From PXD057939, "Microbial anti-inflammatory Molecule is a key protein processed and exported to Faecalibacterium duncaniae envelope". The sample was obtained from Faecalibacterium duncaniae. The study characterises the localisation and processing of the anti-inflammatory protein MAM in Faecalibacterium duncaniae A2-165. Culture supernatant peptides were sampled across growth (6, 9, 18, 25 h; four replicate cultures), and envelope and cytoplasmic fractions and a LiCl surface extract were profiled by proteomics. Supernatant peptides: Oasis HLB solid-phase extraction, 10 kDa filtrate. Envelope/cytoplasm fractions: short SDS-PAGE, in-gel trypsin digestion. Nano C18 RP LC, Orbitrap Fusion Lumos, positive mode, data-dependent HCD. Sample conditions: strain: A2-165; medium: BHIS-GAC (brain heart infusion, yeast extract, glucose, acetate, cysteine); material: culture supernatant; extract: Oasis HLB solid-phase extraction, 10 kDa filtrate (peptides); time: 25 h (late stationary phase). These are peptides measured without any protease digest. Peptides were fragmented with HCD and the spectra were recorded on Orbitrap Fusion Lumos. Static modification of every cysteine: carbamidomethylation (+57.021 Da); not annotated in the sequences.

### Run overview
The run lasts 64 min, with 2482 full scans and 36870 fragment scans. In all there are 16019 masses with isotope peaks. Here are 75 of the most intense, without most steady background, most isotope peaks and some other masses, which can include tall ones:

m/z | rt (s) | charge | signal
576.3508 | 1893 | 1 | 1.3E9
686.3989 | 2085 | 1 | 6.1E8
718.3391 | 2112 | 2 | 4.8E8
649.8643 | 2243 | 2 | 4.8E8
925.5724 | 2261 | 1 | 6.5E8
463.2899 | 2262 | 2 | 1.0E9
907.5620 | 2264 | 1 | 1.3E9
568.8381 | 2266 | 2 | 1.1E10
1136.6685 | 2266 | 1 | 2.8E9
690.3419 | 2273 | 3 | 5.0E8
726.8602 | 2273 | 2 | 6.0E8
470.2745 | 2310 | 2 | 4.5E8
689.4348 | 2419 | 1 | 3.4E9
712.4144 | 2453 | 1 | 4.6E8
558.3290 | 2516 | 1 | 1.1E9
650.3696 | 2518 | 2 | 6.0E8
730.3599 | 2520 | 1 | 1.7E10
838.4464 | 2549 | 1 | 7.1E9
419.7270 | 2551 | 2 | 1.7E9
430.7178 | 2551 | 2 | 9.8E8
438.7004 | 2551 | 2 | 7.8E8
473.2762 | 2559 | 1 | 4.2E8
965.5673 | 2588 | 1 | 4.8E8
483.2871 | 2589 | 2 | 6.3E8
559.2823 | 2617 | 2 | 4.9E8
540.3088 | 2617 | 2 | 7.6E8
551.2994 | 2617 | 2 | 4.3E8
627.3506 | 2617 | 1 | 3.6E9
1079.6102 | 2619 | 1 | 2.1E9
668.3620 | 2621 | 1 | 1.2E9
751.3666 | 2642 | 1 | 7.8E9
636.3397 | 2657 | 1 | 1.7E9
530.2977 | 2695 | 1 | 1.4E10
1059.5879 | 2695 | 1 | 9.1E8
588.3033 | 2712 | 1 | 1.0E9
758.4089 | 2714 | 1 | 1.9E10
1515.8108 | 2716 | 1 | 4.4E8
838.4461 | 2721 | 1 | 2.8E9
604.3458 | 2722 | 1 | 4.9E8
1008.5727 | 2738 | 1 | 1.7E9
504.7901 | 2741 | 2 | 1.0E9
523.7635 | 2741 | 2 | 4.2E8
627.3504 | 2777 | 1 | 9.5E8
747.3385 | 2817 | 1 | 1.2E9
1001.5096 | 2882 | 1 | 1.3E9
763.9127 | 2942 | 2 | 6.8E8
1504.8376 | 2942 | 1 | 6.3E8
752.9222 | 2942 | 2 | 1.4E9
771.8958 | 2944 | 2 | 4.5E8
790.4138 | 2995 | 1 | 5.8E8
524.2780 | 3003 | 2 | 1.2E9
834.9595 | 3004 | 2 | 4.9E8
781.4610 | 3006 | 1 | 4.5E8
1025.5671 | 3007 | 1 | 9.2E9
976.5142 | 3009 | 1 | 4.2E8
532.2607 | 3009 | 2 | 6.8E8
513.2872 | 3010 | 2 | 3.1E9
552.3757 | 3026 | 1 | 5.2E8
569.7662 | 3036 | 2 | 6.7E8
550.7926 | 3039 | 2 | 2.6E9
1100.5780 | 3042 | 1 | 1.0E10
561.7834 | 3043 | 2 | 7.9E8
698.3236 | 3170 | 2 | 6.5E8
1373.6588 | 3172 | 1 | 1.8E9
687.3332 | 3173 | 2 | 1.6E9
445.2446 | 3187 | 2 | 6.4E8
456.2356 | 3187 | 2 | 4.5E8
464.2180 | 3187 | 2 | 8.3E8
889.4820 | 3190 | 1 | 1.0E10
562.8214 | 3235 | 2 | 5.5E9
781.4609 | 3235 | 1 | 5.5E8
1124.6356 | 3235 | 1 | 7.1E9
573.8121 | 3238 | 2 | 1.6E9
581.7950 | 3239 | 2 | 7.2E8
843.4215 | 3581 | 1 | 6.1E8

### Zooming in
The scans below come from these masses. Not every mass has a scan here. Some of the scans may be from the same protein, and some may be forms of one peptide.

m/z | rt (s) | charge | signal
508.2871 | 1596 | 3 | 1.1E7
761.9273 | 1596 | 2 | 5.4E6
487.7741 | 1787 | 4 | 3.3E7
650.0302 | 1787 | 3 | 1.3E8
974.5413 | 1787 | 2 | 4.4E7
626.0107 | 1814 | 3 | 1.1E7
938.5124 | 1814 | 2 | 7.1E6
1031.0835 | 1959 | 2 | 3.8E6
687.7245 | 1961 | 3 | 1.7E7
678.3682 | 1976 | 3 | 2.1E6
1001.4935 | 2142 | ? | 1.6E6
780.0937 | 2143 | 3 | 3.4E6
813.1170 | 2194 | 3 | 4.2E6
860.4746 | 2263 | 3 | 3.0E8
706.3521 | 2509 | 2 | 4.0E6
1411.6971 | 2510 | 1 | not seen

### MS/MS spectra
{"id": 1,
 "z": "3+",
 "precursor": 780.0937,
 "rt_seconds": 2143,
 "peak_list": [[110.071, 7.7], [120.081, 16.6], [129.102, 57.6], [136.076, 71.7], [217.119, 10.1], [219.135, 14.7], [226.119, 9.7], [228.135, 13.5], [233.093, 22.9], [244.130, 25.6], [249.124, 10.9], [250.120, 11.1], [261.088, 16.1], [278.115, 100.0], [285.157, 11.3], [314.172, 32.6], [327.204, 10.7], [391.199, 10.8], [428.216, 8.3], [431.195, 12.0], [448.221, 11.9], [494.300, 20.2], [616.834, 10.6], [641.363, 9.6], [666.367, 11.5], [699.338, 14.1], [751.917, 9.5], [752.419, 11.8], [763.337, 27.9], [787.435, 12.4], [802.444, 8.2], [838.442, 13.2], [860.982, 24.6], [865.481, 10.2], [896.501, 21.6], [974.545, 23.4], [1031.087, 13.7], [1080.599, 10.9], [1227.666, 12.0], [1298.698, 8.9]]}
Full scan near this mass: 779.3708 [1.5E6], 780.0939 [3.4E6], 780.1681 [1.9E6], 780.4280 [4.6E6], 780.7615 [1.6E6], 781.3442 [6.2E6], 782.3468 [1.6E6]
Proposed peptides:
1) YNLGVAPTKNTVKETEVKFTV, 90%
Marked peaks: y2+ (219.135) | y4+ (494.300) | y9+ (1080.599) | y15++ (860.982) | y16++ (896.501) | y18++ (974.545) | y19++ (1031.087) | b2+ (278.115) | b3+ (391.199) | b4+ (448.221) | b2-NH3+ (261.088) | b4-NH3+ (431.195) | a2+ (250.120) | internal-NL (228.135) | internal-FT (249.124) | internal-NLG (285.157) | internal-PTK (327.204) | internal-PTKNTV (641.363) | immonium F (120.081) | immonium Y (136.076)

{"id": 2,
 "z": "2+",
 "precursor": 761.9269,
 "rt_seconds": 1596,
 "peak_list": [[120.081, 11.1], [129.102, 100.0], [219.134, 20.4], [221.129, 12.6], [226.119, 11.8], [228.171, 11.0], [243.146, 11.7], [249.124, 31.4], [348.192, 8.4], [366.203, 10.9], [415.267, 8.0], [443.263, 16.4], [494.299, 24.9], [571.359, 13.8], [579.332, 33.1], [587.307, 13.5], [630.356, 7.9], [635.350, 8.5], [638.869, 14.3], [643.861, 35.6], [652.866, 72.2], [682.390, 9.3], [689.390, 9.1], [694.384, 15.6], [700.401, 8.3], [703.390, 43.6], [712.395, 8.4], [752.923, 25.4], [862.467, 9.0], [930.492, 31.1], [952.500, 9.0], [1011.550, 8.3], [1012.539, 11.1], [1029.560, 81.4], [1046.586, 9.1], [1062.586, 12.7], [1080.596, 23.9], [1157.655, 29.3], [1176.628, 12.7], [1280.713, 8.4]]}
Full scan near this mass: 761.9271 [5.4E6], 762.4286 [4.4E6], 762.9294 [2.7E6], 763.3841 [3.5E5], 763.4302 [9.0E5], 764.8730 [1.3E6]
Against scan 1, this peptide measures about 815.42 Da lighter. The peaks in common include that scan's y2+, y4+ and y9+.
Proposed peptides:
1) KNTVKETEVKFTV, 99%
Marked peaks: y2+ (219.134) | y3+ (366.203) | y4+ (494.299) | y8+ (952.500) | y9+ (1080.596) | y11+ (1280.713) | b2+ (243.146) | b4+ (443.263) | b5+ (571.359) | b6+ (700.401) | b8+ (930.492) | b9+ (1029.560) | b10+ (1157.655) | b10++ (579.332) | b11++ (652.866) | b12++ (703.390) | y3-H2O+ (348.192) | y9-H2O+ (1062.586) | b2-NH3+ (226.119) | b6-H2O+ (682.390) | b9-H2O+ (1011.550) | b9-NH3+ (1012.539) | b11-H2O++ (643.861) | b12-H2O++ (694.384) | a4+ (415.267) | p-H2O++ (752.923) | internal-FT-CO (221.129) | internal-VK (228.171) | internal-FT (249.124) | immonium F (120.081)

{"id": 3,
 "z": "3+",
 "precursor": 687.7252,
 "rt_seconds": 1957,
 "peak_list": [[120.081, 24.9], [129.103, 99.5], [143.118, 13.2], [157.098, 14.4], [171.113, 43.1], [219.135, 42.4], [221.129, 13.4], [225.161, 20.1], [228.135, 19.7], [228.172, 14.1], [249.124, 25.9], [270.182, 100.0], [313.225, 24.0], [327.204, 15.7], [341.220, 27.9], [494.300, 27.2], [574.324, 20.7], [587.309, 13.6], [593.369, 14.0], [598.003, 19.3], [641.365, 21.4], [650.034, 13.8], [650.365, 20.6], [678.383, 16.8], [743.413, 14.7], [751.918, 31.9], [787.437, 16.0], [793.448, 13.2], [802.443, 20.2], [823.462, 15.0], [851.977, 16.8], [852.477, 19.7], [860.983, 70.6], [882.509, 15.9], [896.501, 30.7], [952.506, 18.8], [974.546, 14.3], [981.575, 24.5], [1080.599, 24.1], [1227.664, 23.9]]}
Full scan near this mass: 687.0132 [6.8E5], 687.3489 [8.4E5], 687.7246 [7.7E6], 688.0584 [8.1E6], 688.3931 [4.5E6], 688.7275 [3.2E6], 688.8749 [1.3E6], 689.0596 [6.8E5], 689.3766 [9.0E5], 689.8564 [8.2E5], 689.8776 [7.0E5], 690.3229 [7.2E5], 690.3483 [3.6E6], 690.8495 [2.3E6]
Compared with scan 1, the neutral mass is about 277.11 Da lighter. Recurring here: that scan's y2+, y4+, y9+, y15++, y16++ and y18++. Moved by the same mass: that scan's b4+ to 171.113 (b2+ here).
Proposed peptides:
1) LGVAPTKNTVKETEVKFTV, 99%
Marked peaks: y2+ (219.135) | y4+ (494.300) | y5+ (593.369) | y7+ (823.462) | y8+ (952.506) | y9+ (1080.599) | y15++ (860.983) | y16++ (896.501) | y16+++ (598.003) | y18++ (974.546) | y18+++ (650.034) | b2+ (171.113) | b3+ (270.182) | b4+ (341.220) | b9+ (882.509) | b10+ (981.575) | y15-H2O++ (851.977) | a2+ (143.118) | a4+ (313.225) | internal-GV-CO (129.103) | internal-GV (157.098) | internal-FT-CO (221.129) | internal-GVA (228.135) | internal-VK (228.172) | internal-FT (249.124) | internal-PTK (327.204) | internal-PTKNTV (641.365) | immonium F (120.081) | y18+++ iso1 (650.365) | y15-H2O++ iso1 (852.477)

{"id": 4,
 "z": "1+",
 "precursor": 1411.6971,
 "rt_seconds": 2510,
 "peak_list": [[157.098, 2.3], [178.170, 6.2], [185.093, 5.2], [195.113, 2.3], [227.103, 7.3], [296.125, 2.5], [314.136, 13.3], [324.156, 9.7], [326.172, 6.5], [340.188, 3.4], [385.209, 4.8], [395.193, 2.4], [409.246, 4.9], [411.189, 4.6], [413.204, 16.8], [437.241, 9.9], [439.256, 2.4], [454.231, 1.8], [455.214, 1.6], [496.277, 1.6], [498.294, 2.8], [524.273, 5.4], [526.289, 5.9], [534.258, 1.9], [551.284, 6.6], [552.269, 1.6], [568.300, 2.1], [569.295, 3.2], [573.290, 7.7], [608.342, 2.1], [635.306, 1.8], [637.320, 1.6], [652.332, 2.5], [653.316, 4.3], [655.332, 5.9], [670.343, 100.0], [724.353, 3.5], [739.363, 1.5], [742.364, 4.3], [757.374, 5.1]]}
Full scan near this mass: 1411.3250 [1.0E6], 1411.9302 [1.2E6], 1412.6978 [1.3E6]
Proposed peptides:
1) SPEVIESPPEINT, 99%
Marked peaks: y5+ (573.290) | y6+ (670.343) | y7+ (757.374) | b2+ (185.093) | b3+ (314.136) | b4+ (413.204) | b5+ (526.289) | b6+ (655.332) | b7+ (742.364) | y6-H2O+ (652.332) | y6-NH3+ (653.316) | y7-H2O+ (739.363) | b6-H2O+ (637.320) | b7-H2O+ (724.353) | a2+ (157.098) | a4+ (385.209) | a5+ (498.294) | internal-PP (195.113) | internal-PE (227.103) | internal-PPE (324.156) | internal-PEV (326.172) | internal-PEI (340.188) | internal-ESPP (411.189) | internal-PPEI (437.241) | internal-PEVI (439.256) | internal-PEIN (454.231) | internal-PPEIN (551.284) | internal-PEVIE (568.300)

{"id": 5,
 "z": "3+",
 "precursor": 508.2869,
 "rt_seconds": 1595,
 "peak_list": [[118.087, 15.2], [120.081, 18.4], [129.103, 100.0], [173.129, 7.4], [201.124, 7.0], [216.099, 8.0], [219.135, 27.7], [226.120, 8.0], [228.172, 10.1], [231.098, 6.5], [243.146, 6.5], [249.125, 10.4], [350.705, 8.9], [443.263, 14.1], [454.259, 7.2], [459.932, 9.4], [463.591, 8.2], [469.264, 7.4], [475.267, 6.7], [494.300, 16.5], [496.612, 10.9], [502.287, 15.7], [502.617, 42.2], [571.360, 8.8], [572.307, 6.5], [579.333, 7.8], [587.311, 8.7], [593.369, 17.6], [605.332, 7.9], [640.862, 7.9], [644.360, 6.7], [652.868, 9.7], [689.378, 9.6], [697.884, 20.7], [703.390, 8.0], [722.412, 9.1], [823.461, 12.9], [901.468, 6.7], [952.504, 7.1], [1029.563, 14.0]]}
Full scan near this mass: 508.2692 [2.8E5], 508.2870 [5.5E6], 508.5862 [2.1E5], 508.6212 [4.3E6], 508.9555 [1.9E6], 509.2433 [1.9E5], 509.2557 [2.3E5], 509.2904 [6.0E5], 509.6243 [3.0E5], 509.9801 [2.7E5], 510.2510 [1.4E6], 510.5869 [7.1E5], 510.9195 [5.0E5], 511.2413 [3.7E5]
The same neutral mass as scan 2, at another charge and at about the same time. Shared peaks include that scan's b5+, b9+, b10++, b11++, b12++, y2+, y4+ and y8+.
Proposed peptides:
1) KNTVKETEVKFTV, 99%
Marked peaks: y1+ (118.087) | y2+ (219.135) | y4+ (494.300) | y5+ (593.369) | y6+ (722.412) | y7+ (823.461) | y8+ (952.504) | y11++ (640.862) | y12++ (697.884) | b2+ (243.146) | b4+ (443.263) | b5+ (571.360) | b6++ (350.705) | b9+ (1029.563) | b10++ (579.333) | b11++ (652.868) | b12++ (703.390) | y2-H2O+ (201.124) | b2-NH3+ (226.120) | b11-NH3++ (644.360) | p-H2O+++ (502.287) | p-NH3+++ (502.617) | internal-NT (216.099) | internal-VK (228.172) | internal-ET (231.098) | internal-FT (249.125) | immonium F (120.081)

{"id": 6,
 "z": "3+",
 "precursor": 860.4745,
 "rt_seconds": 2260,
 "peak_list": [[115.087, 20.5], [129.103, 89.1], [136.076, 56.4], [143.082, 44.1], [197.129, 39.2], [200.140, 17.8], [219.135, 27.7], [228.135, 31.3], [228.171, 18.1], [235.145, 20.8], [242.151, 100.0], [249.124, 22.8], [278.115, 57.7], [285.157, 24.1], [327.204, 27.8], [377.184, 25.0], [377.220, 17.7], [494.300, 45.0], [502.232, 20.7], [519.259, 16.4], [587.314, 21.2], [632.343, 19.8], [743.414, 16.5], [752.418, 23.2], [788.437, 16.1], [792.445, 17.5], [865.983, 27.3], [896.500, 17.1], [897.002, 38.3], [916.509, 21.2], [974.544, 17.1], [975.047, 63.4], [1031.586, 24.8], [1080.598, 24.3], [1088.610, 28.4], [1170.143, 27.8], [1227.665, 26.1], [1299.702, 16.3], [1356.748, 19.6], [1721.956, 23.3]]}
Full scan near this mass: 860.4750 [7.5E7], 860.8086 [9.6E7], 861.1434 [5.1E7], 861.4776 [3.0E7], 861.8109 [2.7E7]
Against scan 1, this peptide measures about 241.14 Da heavier. The peaks in common include that scan's y2+, y4+, y9+, y16++ and y18++. Shifted by that mass: scan 1's b2+ to 519.259 (b5+ here), b3+ to 632.343 (b6+ here).
Proposed peptides:
1) AAVYNLGVAPTKNTVKETEVKFTV, 90%
Marked peaks: y2+ (219.135) | y4+ (494.300) | y9+ (1080.598) | y16++ (896.500) | y18++ (974.544) | b2+ (143.082) | b3+ (242.151) | b5+ (519.259) | b6+ (632.343) | b8+ (788.437) | b13+ (1299.702) | b5-NH3+ (502.232) | a2+ (115.087) | internal-GVA (228.135) | internal-NLG (285.157) | internal-PTK (327.204) | internal-VYN (377.184) | internal-KFT (377.220) | immonium Y (136.076)

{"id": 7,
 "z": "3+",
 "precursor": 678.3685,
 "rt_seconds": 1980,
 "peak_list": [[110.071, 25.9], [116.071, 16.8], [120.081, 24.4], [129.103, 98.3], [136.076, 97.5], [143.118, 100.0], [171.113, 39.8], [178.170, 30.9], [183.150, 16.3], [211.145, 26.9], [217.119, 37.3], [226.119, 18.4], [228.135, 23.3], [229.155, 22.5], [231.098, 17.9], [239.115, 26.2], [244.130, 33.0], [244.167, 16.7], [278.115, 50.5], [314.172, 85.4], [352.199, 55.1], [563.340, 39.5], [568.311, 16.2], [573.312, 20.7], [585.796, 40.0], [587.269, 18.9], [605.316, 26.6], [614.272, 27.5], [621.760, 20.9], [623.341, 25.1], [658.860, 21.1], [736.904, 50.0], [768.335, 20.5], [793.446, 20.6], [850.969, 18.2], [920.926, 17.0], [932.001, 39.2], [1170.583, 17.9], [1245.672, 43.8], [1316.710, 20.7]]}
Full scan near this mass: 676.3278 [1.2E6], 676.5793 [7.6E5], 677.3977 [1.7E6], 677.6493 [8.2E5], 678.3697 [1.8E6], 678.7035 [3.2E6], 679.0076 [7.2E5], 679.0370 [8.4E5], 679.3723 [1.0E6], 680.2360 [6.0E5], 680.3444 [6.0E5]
Proposed peptides:
1) AVYNLGVAPTKNTVKETEV, 90%
Marked peaks: y5+ (605.316) | y11+ (1245.672) | y11++ (623.341) | y12+ (1316.710) | y12++ (658.860) | y14++ (736.904) | y15++ (793.446) | y17++ (932.001) | b2+ (171.113) | a2+ (143.118) | internal-GVA (228.135) | immonium Y (136.076)

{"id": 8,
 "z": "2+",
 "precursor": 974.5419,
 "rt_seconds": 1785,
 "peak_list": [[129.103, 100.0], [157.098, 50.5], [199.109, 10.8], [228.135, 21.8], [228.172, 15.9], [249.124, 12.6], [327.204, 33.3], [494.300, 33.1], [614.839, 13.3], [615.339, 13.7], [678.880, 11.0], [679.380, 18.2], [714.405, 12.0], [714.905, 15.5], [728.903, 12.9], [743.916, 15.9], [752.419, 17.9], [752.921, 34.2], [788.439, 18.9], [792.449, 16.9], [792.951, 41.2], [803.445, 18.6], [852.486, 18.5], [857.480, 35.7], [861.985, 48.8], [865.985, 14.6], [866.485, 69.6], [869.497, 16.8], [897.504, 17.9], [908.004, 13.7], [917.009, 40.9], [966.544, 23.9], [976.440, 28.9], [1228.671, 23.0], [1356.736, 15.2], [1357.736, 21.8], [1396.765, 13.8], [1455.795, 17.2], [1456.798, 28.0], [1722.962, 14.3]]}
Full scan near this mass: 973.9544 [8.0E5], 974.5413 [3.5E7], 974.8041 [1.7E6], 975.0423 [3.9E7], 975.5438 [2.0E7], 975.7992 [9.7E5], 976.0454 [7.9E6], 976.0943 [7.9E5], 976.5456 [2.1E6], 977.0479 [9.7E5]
Relative to scan 3, this peptide measures about 113.08 Da lighter. Recurring here: scan 3's y4+. Moved by the same mass: scan 3's b3+ to 157.098 (b2+ here), b4+ to 228.135 (b3+ here).
Proposed peptides:
1) GVAPTKNTVKETEVKFTV, 60%
2) other, 40%
Marked peaks: y4+ (494.300) | b2+ (157.098) | b3+ (228.135) | y13-H2O++ (752.921) | y14-H2O++ (803.445) | a2+ (129.103) | internal-PTK (327.204)

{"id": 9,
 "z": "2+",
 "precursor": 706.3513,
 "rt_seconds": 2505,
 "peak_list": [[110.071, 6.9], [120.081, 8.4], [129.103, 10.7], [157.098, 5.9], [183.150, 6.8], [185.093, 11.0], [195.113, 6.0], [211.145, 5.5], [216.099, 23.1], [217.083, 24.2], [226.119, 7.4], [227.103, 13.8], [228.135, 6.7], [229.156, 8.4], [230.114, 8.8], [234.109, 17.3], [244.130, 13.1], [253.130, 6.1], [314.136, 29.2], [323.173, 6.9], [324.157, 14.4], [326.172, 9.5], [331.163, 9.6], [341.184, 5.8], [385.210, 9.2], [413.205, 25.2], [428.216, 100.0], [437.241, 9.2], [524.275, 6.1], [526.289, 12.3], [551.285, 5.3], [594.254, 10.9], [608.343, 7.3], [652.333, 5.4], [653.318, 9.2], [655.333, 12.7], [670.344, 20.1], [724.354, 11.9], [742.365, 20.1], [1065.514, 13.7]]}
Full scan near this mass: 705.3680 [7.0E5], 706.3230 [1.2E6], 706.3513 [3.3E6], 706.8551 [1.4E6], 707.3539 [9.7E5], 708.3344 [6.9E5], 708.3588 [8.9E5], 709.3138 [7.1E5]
Same neutral mass as scan 4, in a different charge state and at about the same time. Recurring here: scan 4's b2+, b3+, b4+, b5+, b6+, b7+ and y6+.
Proposed peptides:
1) SPEVIESPPEINT, 99%
Marked peaks: y2+ (234.109) | y6+ (670.344) | b2+ (185.093) | b3+ (314.136) | b4+ (413.205) | b5+ (526.289) | b6+ (655.333) | b7+ (742.365) | b10+ (1065.514) | y2-H2O+ (216.099) | y2-NH3+ (217.083) | y6-H2O+ (652.333) | y6-NH3+ (653.318) | b7-H2O+ (724.354) | a2+ (157.098) | a4+ (385.210) | internal-PP (195.113) | internal-PE (227.103) | internal-IN (228.135) | internal-PPE (324.157) | internal-PEV (326.172) | internal-PPEI (437.241) | internal-PPEIN (551.285)

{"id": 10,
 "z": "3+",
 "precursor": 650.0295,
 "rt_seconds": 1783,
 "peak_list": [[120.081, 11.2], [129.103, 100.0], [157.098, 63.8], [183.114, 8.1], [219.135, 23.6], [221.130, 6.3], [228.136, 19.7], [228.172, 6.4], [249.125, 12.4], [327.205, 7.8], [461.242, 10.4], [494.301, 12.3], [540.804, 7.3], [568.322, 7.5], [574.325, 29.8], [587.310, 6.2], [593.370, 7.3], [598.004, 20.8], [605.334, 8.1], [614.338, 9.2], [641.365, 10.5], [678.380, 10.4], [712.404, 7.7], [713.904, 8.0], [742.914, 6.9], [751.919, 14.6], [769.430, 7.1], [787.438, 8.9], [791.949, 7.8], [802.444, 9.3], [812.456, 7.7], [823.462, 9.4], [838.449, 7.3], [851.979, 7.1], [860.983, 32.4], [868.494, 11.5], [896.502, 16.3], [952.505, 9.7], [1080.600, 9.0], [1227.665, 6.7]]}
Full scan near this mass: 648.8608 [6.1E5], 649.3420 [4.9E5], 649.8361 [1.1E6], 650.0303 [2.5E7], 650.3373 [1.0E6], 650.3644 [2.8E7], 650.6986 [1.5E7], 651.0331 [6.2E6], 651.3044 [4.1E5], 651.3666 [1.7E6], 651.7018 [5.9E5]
Compared with scan 3, the neutral mass is about 113.09 Da lighter. Recurring here: that scan's y4+, y5+, y7+, y8+, y9+, y15++, y16++ and y16+++. Moved by the same mass: scan 3's b3+ to 157.098 (b2+ here), b4+ to 228.136 (b3+ here), b9+ to 769.430 (b8+ here), b10+ to 868.494 (b9+ here).
Proposed peptides:
1) GVAPTKNTVKETEVKFTV, 99%
Marked peaks: y2+ (219.135) | y4+ (494.301) | y5+ (593.370) | y7+ (823.462) | y8+ (952.505) | y9+ (1080.600) | y9++ (540.804) | y14++ (812.456) | y15++ (860.983) | y15+++ (574.325) | y16++ (896.502) | y16+++ (598.004) | b2+ (157.098) | b3+ (228.136) | b8+ (769.430) | b9+ (868.494) | b15++ (791.949) | y15-H2O++ (851.979) | b12-NH3++ (605.334) | a2+ (129.103) | internal-FT-CO (221.130) | internal-VK (228.172) | internal-FT (249.125) | internal-PTK (327.205) | internal-PTKNTV (641.365) | immonium F (120.081)

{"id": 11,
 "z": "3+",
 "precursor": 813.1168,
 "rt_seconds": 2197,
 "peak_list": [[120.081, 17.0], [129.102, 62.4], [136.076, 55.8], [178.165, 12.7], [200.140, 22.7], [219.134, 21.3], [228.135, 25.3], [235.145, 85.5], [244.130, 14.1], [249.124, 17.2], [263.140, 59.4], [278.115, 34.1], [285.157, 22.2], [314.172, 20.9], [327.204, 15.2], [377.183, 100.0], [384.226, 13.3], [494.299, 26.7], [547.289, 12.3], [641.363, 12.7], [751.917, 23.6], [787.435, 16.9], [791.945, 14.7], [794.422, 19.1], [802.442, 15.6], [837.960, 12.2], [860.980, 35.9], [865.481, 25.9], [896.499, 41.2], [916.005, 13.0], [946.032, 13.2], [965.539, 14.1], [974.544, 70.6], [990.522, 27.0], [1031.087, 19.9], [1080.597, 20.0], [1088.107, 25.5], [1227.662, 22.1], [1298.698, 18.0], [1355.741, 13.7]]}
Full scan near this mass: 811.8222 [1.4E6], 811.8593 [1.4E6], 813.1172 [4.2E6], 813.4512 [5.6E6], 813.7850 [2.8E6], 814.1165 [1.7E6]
Relative to scan 1, the neutral mass is about 99.07 Da heavier. Shared peaks include that scan's y2+, y4+, y9+, y15++, y16++, y18++ and y19++. Shifted by that mass: that scan's b2+ to 377.183 (b3+ here), b4+ to 547.289 (b5+ here).
Proposed peptides:
1) VYNLGVAPTKNTVKETEVKFTV, 90%
Marked peaks: y2+ (219.134) | y4+ (494.299) | y9+ (1080.597) | y15++ (860.980) | y16++ (896.499) | y17++ (946.032) | y18++ (974.544) | y19++ (1031.087) | y20++ (1088.107) | b2+ (263.140) | b3+ (377.183) | b5+ (547.289) | y18-H2O++ (965.539) | a2+ (235.145) | internal-NL-CO (200.140) | internal-NL (228.135) | internal-FT (249.124) | internal-YN (278.115) | internal-NLG (285.157) | internal-PTK (327.204) | internal-NLGV (384.226) | internal-PTKNTV (641.363) | immonium F (120.081) | immonium Y (136.076)

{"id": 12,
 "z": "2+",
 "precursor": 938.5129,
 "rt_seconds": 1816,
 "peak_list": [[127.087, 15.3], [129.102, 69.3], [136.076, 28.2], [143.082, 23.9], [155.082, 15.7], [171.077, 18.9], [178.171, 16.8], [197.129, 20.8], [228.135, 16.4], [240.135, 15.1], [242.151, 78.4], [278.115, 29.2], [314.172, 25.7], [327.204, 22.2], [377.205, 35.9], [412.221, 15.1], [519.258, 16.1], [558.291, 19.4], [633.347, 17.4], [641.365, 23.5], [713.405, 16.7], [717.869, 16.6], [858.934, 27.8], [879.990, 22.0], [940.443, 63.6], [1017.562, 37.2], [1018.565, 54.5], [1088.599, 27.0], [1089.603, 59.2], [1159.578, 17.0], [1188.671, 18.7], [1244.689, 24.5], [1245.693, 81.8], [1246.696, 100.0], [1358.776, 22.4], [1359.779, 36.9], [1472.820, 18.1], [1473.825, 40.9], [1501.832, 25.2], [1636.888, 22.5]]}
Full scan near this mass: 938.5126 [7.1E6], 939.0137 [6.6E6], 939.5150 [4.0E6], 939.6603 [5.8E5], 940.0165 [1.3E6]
Relative to scan 6, the neutral mass is about 703.39 Da lighter. The peaks in common include that scan's b2+, b3+ and b5+. Moved by the same mass: that scan's y9+ to 377.205 (y3+ here).
Proposed peptides:
1) AAVYNLGVAPTKNTVKET, 90%
Marked peaks: y3+ (377.205) | y9+ (1017.562) | y10+ (1088.599) | y12+ (1244.689) | b2+ (143.082) | b3+ (242.151) | b5+ (519.258) | internal-GVA (228.135) | internal-PTK (327.204) | internal-PTKNTV (641.365) | immonium Y (136.076)

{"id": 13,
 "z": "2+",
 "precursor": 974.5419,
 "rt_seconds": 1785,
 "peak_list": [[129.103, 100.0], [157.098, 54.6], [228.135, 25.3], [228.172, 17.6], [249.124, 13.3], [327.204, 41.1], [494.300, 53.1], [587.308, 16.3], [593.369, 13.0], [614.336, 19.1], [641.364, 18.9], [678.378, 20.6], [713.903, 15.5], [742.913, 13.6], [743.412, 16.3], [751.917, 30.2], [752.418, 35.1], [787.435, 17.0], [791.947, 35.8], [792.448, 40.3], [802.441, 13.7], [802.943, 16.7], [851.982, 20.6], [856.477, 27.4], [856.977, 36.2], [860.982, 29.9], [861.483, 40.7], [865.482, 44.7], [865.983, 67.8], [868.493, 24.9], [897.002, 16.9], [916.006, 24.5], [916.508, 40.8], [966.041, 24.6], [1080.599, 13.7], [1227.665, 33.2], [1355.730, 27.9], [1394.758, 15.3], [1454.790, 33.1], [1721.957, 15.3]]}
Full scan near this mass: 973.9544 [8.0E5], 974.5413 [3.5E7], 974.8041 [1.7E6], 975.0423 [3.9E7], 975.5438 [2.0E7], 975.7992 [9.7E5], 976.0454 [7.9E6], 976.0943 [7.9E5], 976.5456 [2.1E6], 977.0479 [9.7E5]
The same neutral mass as scan 10, in a different charge state and at about the same time. The peaks in common include that scan's b2+, b3+, b9+, b15++, y4+, y5+, y9+ and y15++.
Proposed peptides:
1) GVAPTKNTVKETEVKFTV, 99%
Marked peaks: y4+ (494.300) | y5+ (593.369) | y9+ (1080.599) | y12+ (1394.758) | y15++ (860.982) | b2+ (157.098) | b3+ (228.135) | b9+ (868.493) | b13+ (1355.730) | b14+ (1454.790) | b15++ (791.947) | b16++ (865.482) | b17++ (916.006) | y15-H2O++ (851.982) | b16-H2O++ (856.477) | a2+ (129.103) | p-NH3++ (966.041) | internal-VK (228.172) | internal-FT (249.124) | internal-PTK (327.204) | internal-PTKNTV (641.364) | b15++ iso1 (792.448) | b16-H2O++ iso1 (856.977) | y15++ iso1 (861.483) | b16++ iso1 (865.983) | b17++ iso1 (916.508)

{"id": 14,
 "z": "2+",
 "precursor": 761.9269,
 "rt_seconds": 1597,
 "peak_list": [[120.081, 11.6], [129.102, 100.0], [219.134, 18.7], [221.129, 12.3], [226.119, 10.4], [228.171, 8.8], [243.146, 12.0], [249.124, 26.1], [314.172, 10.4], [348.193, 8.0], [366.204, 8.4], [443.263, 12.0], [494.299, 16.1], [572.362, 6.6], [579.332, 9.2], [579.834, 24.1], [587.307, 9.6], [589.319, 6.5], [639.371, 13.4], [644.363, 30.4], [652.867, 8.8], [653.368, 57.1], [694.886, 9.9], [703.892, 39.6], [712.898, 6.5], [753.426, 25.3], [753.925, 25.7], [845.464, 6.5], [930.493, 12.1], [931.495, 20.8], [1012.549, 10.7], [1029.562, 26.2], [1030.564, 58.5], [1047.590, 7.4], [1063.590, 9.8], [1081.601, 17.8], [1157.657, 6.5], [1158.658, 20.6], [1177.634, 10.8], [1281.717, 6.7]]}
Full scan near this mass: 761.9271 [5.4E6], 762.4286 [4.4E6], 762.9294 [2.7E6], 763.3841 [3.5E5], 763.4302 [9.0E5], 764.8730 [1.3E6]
The same precursor as scan 2 and at about the same time. The peaks in common include that scan's b8+, b9+, b10+, b10++, b11++, y2+, y3+ and y4+.
Proposed peptides:
1) KNTVKETEVKFTV, 99%
Marked peaks: y2+ (219.134) | y3+ (366.204) | y4+ (494.299) | b2+ (243.146) | b4+ (443.263) | b8+ (930.493) | b9+ (1029.562) | b10+ (1157.657) | b10++ (579.332) | b11++ (652.867) | y3-H2O+ (348.193) | b2-NH3+ (226.119) | immonium F (120.081)

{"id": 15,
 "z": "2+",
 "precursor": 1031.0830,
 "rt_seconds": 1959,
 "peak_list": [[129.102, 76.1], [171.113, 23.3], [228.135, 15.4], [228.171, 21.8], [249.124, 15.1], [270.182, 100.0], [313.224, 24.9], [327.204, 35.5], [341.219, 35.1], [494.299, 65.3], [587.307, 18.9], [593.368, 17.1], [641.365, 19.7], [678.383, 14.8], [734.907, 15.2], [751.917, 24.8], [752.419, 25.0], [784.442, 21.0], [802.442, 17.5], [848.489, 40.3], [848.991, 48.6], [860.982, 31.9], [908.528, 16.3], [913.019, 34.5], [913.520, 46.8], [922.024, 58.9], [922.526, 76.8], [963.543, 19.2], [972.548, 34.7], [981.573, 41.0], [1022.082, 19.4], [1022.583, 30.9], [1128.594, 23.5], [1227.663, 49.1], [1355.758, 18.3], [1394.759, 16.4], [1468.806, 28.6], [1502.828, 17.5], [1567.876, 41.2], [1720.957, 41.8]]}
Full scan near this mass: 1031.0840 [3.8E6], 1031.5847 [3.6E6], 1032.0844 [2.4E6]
Same neutral mass as scan 3, in a different charge state and at about the same time. Recurring here: scan 3's b2+, b3+, b4+, b10+, y4+, y5+ and y15++.
Proposed peptides:
1) LGVAPTKNTVKETEVKFTV, 99%
Marked peaks: y4+ (494.299) | y5+ (593.368) | y12+ (1394.759) | y15+ (1720.957) | y15++ (860.982) | b2+ (171.113) | b3+ (270.182) | b4+ (341.219) | b10+ (981.573) | b14+ (1468.806) | b14++ (734.907) | b15+ (1567.876) | b15++ (784.442) | b16++ (848.489) | b17++ (922.024) | b18++ (972.548) | b17-H2O++ (913.019) | b18-H2O++ (963.543) | a4+ (313.224) | p-H2O++ (1022.082) | p-NH3++ (1022.583) | internal-GVA (228.135) | internal-VK (228.171) | internal-FT (249.124) | internal-PTK (327.204) | internal-PTKNTV (641.365) | b16++ iso1 (848.991) | b17-H2O++ iso1 (913.520) | b17++ iso1 (922.526)

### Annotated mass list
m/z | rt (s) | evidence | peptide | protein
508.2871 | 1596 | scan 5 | KNTVKETEVKFTV | FAEPRAA2165_01342
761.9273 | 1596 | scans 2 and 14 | KNTVKETEVKFTV | FAEPRAA2165_01342
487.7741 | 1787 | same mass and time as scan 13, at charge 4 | GVAPTKNTVKETEVKFTV | FAEPRAA2165_01342
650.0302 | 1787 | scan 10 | GVAPTKNTVKETEVKFTV | FAEPRAA2165_01342
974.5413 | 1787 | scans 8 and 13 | GVAPTKNTVKETEVKFTV | FAEPRAA2165_01342
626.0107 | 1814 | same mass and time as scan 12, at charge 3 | AAVYNLGVAPTKNTVKET | FAEPRAA2165_01342
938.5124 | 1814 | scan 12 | AAVYNLGVAPTKNTVKET | FAEPRAA2165_01342
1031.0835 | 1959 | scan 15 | LGVAPTKNTVKETEVKFTV | FAEPRAA2165_01342
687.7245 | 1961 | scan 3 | LGVAPTKNTVKETEVKFTV | FAEPRAA2165_01342
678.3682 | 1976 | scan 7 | AVYNLGVAPTKNTVKETEV | FAEPRAA2165_01342
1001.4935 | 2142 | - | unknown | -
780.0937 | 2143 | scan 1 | YNLGVAPTKNTVKETEVKFTV | FAEPRAA2165_01342
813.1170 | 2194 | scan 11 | VYNLGVAPTKNTVKETEVKFTV | FAEPRAA2165_01342
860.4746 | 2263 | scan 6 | AAVYNLGVAPTKNTVKETEVKFTV | FAEPRAA2165_01342
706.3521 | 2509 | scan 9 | SPEVIESPPEINT | CSN3 of Bos taurus, a contaminant
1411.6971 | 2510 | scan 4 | SPEVIESPPEINT | CSN3 of Bos taurus, a contaminant

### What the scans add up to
- Scans 1, 2, 3, 5, 6, 7, 10, 11, 12, 13, 14 and 15: 8 peptides of Microbial anti-inflammatory molecule (FAEPRAA2165_01342, C7H4X2). These scans cover residues 112-135 of its 135 residues. Scan 8 may belong here too.